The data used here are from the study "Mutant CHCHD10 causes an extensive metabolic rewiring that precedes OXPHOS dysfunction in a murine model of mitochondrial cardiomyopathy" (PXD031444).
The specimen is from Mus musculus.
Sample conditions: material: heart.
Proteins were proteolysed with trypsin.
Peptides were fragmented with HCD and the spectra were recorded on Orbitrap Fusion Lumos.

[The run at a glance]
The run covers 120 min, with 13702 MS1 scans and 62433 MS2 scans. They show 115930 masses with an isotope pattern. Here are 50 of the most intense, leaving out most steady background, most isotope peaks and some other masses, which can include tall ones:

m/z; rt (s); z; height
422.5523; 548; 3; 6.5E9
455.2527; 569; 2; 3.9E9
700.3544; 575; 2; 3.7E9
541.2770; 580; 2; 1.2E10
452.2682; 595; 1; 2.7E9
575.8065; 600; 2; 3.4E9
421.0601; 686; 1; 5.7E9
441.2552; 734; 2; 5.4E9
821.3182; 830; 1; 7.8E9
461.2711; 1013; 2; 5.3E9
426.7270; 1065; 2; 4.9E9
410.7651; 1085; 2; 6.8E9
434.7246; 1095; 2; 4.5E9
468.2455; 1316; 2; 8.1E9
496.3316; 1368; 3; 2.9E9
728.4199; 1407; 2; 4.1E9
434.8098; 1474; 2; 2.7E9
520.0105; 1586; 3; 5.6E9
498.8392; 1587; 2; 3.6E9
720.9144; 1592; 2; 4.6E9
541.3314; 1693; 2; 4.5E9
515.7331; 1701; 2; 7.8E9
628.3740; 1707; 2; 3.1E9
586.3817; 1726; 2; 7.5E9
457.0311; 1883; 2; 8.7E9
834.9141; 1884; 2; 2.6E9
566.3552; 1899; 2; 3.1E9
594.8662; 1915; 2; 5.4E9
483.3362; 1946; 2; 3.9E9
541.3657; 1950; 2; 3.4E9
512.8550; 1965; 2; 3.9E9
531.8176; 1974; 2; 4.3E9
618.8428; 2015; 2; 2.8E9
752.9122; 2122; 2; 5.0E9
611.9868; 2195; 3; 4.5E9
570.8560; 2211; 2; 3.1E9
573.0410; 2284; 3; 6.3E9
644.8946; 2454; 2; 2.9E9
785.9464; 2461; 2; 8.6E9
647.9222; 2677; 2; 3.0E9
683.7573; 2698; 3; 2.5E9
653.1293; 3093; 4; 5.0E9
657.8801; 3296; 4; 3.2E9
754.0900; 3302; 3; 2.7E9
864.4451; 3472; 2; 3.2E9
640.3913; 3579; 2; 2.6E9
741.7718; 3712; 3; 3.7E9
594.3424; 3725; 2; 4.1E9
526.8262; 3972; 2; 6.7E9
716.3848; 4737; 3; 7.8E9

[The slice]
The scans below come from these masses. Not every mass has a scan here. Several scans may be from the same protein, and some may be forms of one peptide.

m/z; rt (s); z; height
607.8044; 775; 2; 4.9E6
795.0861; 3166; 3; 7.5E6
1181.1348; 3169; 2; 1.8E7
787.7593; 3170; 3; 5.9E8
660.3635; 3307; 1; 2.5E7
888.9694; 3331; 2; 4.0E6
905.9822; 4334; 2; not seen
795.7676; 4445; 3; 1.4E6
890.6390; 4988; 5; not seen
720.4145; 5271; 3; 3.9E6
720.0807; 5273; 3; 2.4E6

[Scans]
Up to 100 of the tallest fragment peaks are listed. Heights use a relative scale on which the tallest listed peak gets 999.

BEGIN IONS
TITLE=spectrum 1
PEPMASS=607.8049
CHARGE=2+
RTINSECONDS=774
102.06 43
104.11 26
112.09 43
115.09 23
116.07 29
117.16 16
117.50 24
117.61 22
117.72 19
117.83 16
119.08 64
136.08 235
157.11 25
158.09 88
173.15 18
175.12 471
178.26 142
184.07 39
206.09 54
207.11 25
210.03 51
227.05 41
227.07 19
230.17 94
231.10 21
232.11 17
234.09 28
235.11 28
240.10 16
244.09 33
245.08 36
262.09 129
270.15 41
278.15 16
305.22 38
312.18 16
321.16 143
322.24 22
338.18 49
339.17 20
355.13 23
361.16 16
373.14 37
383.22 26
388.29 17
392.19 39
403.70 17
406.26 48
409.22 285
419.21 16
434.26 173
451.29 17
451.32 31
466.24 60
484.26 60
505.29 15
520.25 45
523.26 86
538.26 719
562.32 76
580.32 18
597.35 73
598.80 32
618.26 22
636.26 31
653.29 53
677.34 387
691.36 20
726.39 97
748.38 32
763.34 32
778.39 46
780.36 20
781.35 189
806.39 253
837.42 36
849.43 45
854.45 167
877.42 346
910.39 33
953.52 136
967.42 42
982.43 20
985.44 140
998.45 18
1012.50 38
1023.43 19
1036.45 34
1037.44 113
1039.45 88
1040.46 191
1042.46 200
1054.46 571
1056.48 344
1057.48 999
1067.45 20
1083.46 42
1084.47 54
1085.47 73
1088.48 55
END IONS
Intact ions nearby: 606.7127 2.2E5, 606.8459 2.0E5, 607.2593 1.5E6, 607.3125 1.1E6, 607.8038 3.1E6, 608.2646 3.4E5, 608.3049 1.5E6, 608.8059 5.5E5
Possible identities:
#1 (+304.21)-EQDEAYR, 99%
From: FAS-associated factor 1 (Faf1, P54731)
Matched peaks: 102.06 Imm-E; 112.09 Imm-R-NH3; 136.08 Imm-Y; 157.11 y1-H2O; 158.09 y1-NH3; 175.12 y1; 207.11 internal-AY-CO; 227.07 internal-DE-H2O; 235.11 internal-AY; 244.09 internal-QD; 245.08 internal-DE; 305.22 cleaved tag; 321.16 y2-NH3; 338.18 y2; 355.13 internal-QDE-H2O; 373.14 internal-QDE; 392.19 y3-NH3; 406.26 a1; 409.22 y3; 434.26 b1; 520.25 y4-H2O; 538.26 y4; 562.32 b2; 598.80 p-H2O^2; 636.26 y5-NH3; 653.29 y5; 677.34 b3; 763.34 y6-H2O; 778.39 a4; 781.35 y6; 806.39 b4; 849.43 a5; 877.42 b5
Likely also present: (+304.21)-EAADGYQR/2 at m/z 607.31, with 466.24 y3; 505.29 b2; 523.26 y4; 691.36 b4; 748.38 b5; 780.36 y7

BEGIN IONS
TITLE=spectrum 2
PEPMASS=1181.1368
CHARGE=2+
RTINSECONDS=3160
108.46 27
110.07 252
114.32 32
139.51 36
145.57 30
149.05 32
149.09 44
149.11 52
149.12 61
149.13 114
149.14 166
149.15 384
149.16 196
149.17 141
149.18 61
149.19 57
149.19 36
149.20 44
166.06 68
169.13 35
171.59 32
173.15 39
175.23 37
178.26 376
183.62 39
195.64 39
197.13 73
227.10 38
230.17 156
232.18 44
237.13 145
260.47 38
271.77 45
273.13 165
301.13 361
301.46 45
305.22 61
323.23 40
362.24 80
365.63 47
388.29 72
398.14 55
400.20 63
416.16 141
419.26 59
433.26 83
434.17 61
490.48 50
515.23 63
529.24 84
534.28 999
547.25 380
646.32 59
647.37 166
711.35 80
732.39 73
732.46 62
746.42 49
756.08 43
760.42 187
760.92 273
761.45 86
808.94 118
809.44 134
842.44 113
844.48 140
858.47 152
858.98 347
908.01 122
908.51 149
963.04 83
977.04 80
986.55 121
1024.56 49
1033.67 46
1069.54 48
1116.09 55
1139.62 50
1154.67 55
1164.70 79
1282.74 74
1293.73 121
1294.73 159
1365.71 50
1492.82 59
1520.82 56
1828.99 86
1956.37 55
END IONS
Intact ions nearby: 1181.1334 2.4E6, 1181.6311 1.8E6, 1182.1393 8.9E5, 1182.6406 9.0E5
Possible identities:
#1 (+304.21)-GGDPTK(+304.21)EPEPVVHYDI, 99%
From: NADH dehydrogenase [ubiquinone] 1 beta subcomplex subunit 8, mitochondrial (Ndufb8, Q9D6J5)
Matched peaks: 110.07 Imm-H; 305.22 cleaved tag; 362.24 b1; 400.20 internal-VHY; 416.16 internal-HYD; 419.26 b2; 433.26 internal-PVVH; 515.23 internal-VHYD; 529.24 y4-H2O; 534.28 b3; 547.25 y4; 646.32 y5; 711.35 internal-PVVHYD; 732.39 b5; 760.42 b9^2; 760.92 b9^2+i; 808.94 b10^2; 809.44 b10^2+i; 842.44 y7; 858.47 b11^2; 908.01 b12^2; 908.51 b12^2+i; 986.55 internal-PTK(+304.21)EPE; 1164.70 b6; 1293.73 b7; 1294.73 b7+i

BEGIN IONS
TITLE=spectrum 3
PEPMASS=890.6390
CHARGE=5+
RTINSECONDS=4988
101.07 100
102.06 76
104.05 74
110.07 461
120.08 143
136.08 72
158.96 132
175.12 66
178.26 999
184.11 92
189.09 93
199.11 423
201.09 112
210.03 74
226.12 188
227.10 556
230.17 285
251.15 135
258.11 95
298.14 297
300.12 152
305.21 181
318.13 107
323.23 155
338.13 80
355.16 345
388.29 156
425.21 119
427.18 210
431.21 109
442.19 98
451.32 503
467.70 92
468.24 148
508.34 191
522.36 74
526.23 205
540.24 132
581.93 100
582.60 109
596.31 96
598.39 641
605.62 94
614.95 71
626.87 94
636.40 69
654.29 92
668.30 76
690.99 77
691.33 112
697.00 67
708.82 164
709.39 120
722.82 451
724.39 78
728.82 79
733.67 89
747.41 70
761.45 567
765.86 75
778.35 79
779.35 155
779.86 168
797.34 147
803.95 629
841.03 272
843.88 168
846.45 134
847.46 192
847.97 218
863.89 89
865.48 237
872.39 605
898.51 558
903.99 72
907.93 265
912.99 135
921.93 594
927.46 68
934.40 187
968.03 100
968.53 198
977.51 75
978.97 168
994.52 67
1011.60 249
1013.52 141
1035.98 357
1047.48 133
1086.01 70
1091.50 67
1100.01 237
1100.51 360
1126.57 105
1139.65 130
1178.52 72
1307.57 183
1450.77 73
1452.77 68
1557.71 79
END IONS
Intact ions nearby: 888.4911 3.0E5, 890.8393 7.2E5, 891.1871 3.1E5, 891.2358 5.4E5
Possible identities:
#1 STVHDQEHIMEHLEGVIDQPEAEMSPQELQLHYFK(+304.21), 99%
From: Multiple coagulation factor deficiency protein 2 homolog (Mcfd2, Q8K5B2)
Matched peaks: 101.07 Imm-Q; 102.06 Imm-E; 104.05 Imm-M; 110.07 Imm-H; 120.08 Imm-F; 136.08 Imm-Y; 189.09 b2; 199.11 internal-PE-CO; 201.09 internal-EA; 226.12 internal-QP; 227.10 internal-PE; 251.15 internal-HI; 258.11 internal-QE; 298.14 internal-PEA; 305.21 cleaved tag; 355.16 internal-QPE; 425.21 b4; 427.18 internal-PEAE; 442.19 internal-SPQE; 451.32 y1; 467.70 b8^2; 468.24 internal-PQEL; 540.24 b5; 581.93 b15^3; 596.31 internal-PQELQ; 598.39 y2; 614.95 b16^3; 626.87 y7^2; 654.29 b11^2; 668.30 b6; 690.99 b18^3; 691.33 b18^3+i; 709.39 internal-PQELQL; 722.82 b12^2; 733.67 b19^3; 761.45 y3; 779.35 b13^2; 779.86 b13^2+i; 797.34 b7; 803.95 y10^2; 843.88 b14^2; 847.46 y11^2; 847.97 y11^2+i; 863.89 b15-NH3^2; 872.39 b15^2; 898.51 y4; 903.99 y12-H2O^2; 912.99 y12^2; 921.93 b16^2; 934.40 b8; 977.51 y13^2; 1011.60 y5; 1035.98 b18^2; 1047.48 b9; 1091.50 b19-NH3^2; 1100.01 b19^2; 1100.51 b19^2+i; 1139.65 y6; 1178.52 b10; 1307.57 b11; 1557.71 b13

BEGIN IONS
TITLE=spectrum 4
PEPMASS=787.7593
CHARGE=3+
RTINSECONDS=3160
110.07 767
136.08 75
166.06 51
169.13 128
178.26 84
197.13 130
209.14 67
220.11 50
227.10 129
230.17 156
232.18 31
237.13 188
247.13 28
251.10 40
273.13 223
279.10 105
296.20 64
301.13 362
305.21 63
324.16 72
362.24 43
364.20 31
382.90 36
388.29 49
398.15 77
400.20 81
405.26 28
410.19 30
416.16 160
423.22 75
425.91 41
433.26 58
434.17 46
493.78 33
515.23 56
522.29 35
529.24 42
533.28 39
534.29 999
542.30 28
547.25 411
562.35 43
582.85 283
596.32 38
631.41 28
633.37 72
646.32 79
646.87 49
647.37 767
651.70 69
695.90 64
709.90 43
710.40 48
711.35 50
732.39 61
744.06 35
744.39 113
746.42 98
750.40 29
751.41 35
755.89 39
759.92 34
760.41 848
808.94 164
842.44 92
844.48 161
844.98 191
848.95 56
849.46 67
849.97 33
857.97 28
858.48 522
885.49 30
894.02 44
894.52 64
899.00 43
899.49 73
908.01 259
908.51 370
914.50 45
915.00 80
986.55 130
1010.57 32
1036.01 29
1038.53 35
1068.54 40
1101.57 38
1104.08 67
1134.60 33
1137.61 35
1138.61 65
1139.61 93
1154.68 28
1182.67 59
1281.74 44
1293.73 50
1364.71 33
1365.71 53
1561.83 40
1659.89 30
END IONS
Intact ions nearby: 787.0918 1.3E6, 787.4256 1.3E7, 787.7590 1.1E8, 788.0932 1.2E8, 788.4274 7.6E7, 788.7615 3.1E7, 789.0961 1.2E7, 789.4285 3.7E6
Same neutral mass as scan 2, at another charge and at about the same time. Recurring here: that scan's b7, b9^2, b10^2, b11^2, b12^2, y4, y5 and y7.
Possible identities:
#1 (+304.21)-GGDPTK(+304.21)EPEPVVHYDI, 99%
From: NADH dehydrogenase [ubiquinone] 1 beta subcomplex subunit 8, mitochondrial (Ndufb8, Q9D6J5)
Matched peaks: 110.07 Imm-H; 136.08 Imm-Y; 169.13 internal-PV-CO; 197.13 internal-PV; 209.14 internal-VH-CO; 227.10 internal-EP; 237.13 internal-VH; 247.13 y2; 251.10 internal-YD-CO; 273.13 internal-HY-CO; 279.10 internal-YD; 296.20 internal-PVV; 301.13 internal-HY; 305.21 cleaved tag; 324.16 internal-PEP; 362.24 b1; 400.20 internal-VHY; 410.19 y3; 416.16 internal-HYD; 423.22 internal-PEPV; 433.26 internal-PVVH; 515.23 internal-VHYD; 522.29 internal-PEPVV; 529.24 y4-H2O; 534.29 b3; 547.25 y4; 562.35 internal-K(+304.21)E; 582.85 b6^2; 596.32 internal-PVVHY; 631.41 internal-PTK(+304.21); 646.32 y5; 647.37 b7^2; 695.90 b8^2; 711.35 internal-PVVHYD; 732.39 b5; 751.41 b9-H2O^2; 760.41 b9^2; 808.94 b10^2; 842.44 y7; 849.97 b11-NH3^2; 858.48 b11^2; 899.49 b12-NH3^2; 908.01 b12^2; 908.51 b12^2+i; 914.50 y13^2; 915.00 y13^2+i; 986.55 internal-PTK(+304.21)EPE; 1068.54 y9; 1293.73 b7

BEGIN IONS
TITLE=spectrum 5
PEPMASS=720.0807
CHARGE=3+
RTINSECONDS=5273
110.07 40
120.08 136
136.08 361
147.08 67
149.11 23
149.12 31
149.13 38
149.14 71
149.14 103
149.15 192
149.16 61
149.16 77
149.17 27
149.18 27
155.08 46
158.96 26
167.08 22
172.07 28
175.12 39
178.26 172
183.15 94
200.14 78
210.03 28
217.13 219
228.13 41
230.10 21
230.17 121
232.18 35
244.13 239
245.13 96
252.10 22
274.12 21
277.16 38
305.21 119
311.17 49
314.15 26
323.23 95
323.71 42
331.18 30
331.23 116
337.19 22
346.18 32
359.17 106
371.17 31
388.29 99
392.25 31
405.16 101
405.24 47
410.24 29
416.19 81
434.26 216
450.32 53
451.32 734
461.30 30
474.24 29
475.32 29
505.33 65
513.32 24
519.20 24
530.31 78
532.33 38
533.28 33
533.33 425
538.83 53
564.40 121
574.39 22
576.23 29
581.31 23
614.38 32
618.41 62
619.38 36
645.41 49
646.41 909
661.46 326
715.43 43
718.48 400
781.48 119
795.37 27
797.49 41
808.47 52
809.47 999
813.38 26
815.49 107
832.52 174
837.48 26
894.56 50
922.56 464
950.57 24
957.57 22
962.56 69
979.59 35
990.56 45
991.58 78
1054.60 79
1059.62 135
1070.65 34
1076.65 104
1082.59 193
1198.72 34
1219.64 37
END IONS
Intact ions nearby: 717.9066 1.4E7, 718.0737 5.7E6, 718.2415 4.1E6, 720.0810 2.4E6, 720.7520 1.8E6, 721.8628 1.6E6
Possible identities:
#1 (+304.21)-EVIYIC(+57.02)PFNGPIK(+304.21), 99%
From: Myotubularin (Mtm1, Q9Z2C5)
Matched peaks: 120.08 Imm-F; 136.08 Imm-Y; 155.08 internal-GP; 172.07 internal-NG; 217.13 internal-PF-CO; 245.13 internal-PF; 274.12 internal-IC(+57.02); 277.16 internal-IY; 305.21 cleaved tag; 331.23 y3^2; 359.17 internal-PFN; 405.16 internal-C(+57.02)PF; 416.19 internal-PFNG; 434.26 b1; 451.32 y1; 505.33 a2; 519.20 internal-C(+57.02)PFN; 530.31 y7-NH3^2; 533.33 b2; 538.83 y7^2; 564.40 y2; 618.41 a3; 646.41 b3; 661.46 y3; 718.48 y4; 781.48 a4; 809.47 b4; 815.49 y5-NH3; 832.52 y5; 894.56 a5; 922.56 b5; 962.56 y6-NH3; 979.59 y6; 1054.60 a6; 1059.62 y7-NH3; 1076.65 y7; 1082.59 b6; 1219.64 y8-NH3

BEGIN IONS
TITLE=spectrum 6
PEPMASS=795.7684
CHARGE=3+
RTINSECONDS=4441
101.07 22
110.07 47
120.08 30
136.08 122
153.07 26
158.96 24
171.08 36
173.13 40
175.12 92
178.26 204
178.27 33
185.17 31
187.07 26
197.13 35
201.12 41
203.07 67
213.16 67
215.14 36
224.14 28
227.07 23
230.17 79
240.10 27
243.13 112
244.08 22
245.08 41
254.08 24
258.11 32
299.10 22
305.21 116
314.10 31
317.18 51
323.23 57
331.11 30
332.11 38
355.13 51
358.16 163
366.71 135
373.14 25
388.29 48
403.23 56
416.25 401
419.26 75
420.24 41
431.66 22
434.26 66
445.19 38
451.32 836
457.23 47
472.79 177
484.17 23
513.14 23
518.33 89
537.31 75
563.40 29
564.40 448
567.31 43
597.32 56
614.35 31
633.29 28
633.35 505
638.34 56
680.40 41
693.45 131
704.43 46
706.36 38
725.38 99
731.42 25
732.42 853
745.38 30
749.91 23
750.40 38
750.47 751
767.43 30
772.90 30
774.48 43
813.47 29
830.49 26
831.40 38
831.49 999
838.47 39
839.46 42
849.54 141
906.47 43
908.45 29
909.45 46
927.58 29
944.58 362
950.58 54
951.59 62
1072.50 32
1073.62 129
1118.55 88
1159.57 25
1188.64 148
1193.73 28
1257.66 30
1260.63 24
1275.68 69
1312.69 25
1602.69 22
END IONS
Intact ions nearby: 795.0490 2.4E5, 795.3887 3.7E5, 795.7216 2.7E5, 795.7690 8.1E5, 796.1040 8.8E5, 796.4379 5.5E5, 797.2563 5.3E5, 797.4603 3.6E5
Possible identities:
#1 (+304.21)-NVDVVLEDSC(+57.02)TVGEIK(+304.21), 99%
From: FAS-associated factor 1 (Faf1, P54731)
Matched peaks: 173.13 internal-TV-CO; 185.17 internal-VL-CO; 187.07 internal-GE; 201.12 internal-TV; 203.07 internal-DS; 213.16 internal-VL; 215.14 internal-LE-CO; 227.07 internal-ED-H2O; 243.13 internal-LE; 245.08 internal-ED; 305.21 cleaved tag; 314.10 internal-EDS-H2O; 332.11 internal-EDS; 358.16 internal-LED; 419.26 b1; 445.19 internal-LEDS; 451.32 y1; 457.23 internal-VLED; 518.33 b2; 564.40 y2; 633.35 b3; 693.45 y3; 704.43 a4; 732.42 b4; 750.47 y4; 831.49 b5; 849.54 y5; 944.58 b6; 950.58 y6; 951.59 y6+i; 1073.62 b7; 1188.64 b8; 1257.66 b9-H2O; 1275.68 b9; 1312.69 y9
Likely also present: (+304.21)-EYQLNDSASYYLNDLDR/3 at m/z 795.05, with 175.12 y1; 403.23 y3; 597.32 b2; 725.38 b3; 745.38 y6; 838.47 b4; 908.45 y7

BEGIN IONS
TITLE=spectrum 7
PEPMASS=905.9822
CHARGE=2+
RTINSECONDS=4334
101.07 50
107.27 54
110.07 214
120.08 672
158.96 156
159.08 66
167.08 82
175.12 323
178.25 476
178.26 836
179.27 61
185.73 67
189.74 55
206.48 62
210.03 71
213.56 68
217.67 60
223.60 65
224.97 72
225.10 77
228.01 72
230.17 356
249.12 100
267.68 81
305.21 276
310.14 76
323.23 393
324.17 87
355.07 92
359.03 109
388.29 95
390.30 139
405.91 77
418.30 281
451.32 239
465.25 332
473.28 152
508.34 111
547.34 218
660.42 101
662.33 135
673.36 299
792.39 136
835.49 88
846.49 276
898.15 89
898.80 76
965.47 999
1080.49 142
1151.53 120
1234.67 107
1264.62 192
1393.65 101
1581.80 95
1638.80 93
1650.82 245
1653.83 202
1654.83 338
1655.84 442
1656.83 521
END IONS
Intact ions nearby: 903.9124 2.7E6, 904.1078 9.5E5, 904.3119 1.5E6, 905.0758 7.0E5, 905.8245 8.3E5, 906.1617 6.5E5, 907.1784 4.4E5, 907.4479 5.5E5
Possible identities:
#1 (+304.21)-LELADYEAENLAR, 99%
From: Regulator of G-protein signaling 6 (Rgs6, Q9Z2H2)
Matched peaks: 175.12 y1; 305.21 cleaved tag; 390.30 a1; 418.30 b1; 473.28 y4; 547.34 b2; 660.42 b3; 673.36 y6; 846.49 b5; 965.47 y8; 1080.49 y9; 1151.53 y10; 1264.62 y11; 1393.65 y12

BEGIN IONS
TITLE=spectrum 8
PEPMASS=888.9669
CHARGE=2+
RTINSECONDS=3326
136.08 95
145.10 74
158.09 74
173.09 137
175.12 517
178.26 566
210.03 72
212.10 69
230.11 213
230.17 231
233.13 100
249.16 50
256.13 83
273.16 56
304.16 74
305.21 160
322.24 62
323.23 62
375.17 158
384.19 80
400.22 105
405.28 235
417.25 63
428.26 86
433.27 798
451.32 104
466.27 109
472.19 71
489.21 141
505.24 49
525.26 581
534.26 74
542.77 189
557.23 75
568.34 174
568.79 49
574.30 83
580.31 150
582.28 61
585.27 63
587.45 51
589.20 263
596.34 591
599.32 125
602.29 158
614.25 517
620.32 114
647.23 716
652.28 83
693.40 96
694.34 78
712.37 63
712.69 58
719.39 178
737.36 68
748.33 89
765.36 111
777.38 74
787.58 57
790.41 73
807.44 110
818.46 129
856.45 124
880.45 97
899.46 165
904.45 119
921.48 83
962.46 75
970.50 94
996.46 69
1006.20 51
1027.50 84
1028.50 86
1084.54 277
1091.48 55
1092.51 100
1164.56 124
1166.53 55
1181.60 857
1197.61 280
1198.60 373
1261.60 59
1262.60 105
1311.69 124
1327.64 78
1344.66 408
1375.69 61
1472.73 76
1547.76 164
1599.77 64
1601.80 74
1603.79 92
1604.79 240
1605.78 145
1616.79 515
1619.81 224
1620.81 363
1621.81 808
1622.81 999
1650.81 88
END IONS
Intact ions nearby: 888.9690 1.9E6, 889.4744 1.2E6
Possible identities:
#1 (+304.21)-QYPYNNLYLER, 99%
From: NADH dehydrogenase [ubiquinone] 1 beta subcomplex subunit 8, mitochondrial (Ndufb8, Q9D6J5)
Matched peaks: 136.08 Imm-Y; 158.09 y1-NH3; 175.12 y1; 304.16 y2; 305.21 cleaved tag; 375.17 internal-PYN; 400.22 y3-NH3; 405.28 a1; 417.25 y3; 433.27 b1; 489.21 internal-PYNN; 505.24 internal-YNNL; 534.26 y8-NH3^2; 542.77 y8^2; 568.34 a2; 580.31 y4; 596.34 b2; 602.29 internal-PYNNL; 765.36 internal-PYNNLY; 790.41 y6-NH3; 807.44 y6; 856.45 b4; 880.45 p-NH3^2; 904.45 y7-NH3; 921.48 y7; 970.50 b5; 1084.54 b6; 1164.56 y9-NH3; 1181.60 y9; 1327.64 y10-NH3; 1344.66 y10

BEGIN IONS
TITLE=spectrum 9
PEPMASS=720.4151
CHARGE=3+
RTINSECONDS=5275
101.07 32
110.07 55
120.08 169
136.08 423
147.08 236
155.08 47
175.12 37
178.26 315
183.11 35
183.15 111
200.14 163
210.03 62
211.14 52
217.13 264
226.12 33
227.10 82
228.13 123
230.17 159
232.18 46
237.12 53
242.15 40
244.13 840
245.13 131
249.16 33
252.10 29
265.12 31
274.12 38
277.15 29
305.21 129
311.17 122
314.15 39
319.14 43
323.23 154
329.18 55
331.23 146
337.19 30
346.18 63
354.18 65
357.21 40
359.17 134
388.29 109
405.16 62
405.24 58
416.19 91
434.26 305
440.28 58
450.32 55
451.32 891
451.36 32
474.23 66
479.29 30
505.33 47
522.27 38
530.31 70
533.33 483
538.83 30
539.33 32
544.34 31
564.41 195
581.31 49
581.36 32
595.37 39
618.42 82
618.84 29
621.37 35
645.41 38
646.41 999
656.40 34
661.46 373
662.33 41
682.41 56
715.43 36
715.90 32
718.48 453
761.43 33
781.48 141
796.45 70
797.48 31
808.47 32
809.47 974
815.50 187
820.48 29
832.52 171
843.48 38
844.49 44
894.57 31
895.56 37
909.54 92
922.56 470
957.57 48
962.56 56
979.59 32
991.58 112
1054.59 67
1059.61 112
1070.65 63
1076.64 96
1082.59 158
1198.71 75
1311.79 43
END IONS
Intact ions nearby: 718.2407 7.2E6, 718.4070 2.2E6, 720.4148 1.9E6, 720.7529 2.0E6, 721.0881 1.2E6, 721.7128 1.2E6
Possible identities:
#1 (+304.21)-EVIYIC(+57.02)PFNGPIK(+304.21) at M+1, 99%
From: Myotubularin (Mtm1, Q9Z2C5)
Matched peaks: 120.08 Imm-F; 136.08 Imm-Y; 155.08 internal-GP; 183.15 internal-PI-CO; 211.14 internal-PI; 217.13 internal-PF-CO; 245.13 internal-PF; 249.16 internal-IY-CO; 274.12 internal-IC(+57.02); 277.15 internal-IY; 305.21 cleaved tag; 319.14 internal-FNG; 331.23 y3^2; 359.17 internal-PFN; 405.16 internal-C(+57.02)PF; 416.19 internal-PFNG; 434.26 b1; 451.32 y1; 505.33 a2; 530.31 y7-NH3^2; 533.33 b2; 538.83 y7^2; 539.33 y7^2+i; 564.41 y2; 618.42 a3; 618.84 y8^2; 646.41 b3; 661.46 y3; 718.48 y4; 781.48 a4; 809.47 b4; 815.50 y5-NH3; 832.52 y5; 894.57 a5; 922.56 b5; 962.56 y6-NH3; 979.59 y6; 1054.59 a6; 1059.61 y7-NH3; 1076.64 y7; 1082.59 b6

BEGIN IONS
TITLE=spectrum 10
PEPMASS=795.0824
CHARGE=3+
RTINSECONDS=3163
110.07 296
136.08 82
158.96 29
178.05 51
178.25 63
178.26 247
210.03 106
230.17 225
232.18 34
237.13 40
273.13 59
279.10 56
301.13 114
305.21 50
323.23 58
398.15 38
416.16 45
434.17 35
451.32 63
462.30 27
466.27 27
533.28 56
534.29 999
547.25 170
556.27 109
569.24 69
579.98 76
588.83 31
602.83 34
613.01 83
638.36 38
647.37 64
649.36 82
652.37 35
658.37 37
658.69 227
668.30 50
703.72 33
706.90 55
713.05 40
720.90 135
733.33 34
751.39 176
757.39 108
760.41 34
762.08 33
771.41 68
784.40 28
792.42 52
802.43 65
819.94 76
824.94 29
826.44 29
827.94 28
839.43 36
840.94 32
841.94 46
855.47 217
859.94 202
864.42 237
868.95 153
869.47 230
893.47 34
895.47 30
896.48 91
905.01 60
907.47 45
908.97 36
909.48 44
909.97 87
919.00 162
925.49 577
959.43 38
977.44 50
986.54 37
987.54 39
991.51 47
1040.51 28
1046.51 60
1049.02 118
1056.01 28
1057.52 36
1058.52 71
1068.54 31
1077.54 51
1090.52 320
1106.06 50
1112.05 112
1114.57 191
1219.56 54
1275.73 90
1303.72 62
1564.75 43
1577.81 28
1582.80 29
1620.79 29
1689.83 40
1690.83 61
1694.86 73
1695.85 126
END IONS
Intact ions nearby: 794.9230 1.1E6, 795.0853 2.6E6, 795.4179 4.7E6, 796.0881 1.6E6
Compared with scan 2, this peptide measures about 21.97 Da heavier. Recurring here: scan 2's b3 and y4. Moved by the same mass, divided by the ion's charge: scan 2's b9^2 to 771.41, b10^2 to 819.94, b11^2 to 869.47, b12^2 to 919.00.
Possible identities:
#1 (+304.21)-GGDPTK(+304.21)EPEPVVHYDI plus a sodium ion in place of a proton (+21.982 Da), site not determined, 90%
From: NADH dehydrogenase [ubiquinone] 1 beta subcomplex subunit 8, mitochondrial (Ndufb8, Q9D6J5)
Matched peaks: 110.07 Imm-H; 136.08 Imm-Y; 305.21 cleaved tag; 416.16 internal-HYD; 534.29 b3; 547.25 y4; 649.36 b7-H2O^2; 658.37 b7^2; 771.41 b9^2; 819.94 b10^2; 826.44 y11^2; 869.47 b11^2; 919.00 b12^2; 925.49 y13^2; 987.54 b13^2; 1068.54 y9; 1219.56 y10

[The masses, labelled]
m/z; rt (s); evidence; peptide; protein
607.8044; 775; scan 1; (+304.21)-EQDEAYR; Faf1
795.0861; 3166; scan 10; (+304.21)-GGDPTK(+304.21)EPEPVVHYDI and a sodium ion in place of a proton (+21.982 Da), position not fixed by the fragments; Ndufb8
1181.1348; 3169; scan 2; (+304.21)-GGDPTK(+304.21)EPEPVVHYDI; Ndufb8
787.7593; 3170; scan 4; (+304.21)-GGDPTK(+304.21)EPEPVVHYDI; Ndufb8
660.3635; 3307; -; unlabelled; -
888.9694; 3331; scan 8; (+304.21)-QYPYNNLYLER; Ndufb8
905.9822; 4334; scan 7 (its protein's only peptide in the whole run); (+304.21)-LELADYEAENLAR; Rgs6 (rests on one peptide)
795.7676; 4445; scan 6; (+304.21)-NVDVVLEDSC(+57.02)TVGEIK(+304.21); Faf1
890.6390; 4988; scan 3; STVHDQEHIMEHLEGVIDQPEAEMSPQELQLHYFK(+304.21); Mcfd2
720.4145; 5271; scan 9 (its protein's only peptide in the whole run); (+304.21)-EVIYIC(+57.02)PFNGPIK(+304.21) at M+1; Mtm1 (rests on one peptide)
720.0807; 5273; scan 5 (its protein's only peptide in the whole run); (+304.21)-EVIYIC(+57.02)PFNGPIK(+304.21); Mtm1 (rests on one peptide)

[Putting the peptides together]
- Scans 1 and 6: 2 peptides of FAS-associated factor 1 (Faf1, P54731). These scans cover residues 110-125 and 509-515 of its 649 residues.
- Scans 2, 4, 8 and 10: 2 peptides of NADH dehydrogenase [ubiquinone] 1 beta subcomplex subunit 8, mitochondrial (Ndufb8, Q9D6J5). These scans cover residues 160-186 of its 186 residues.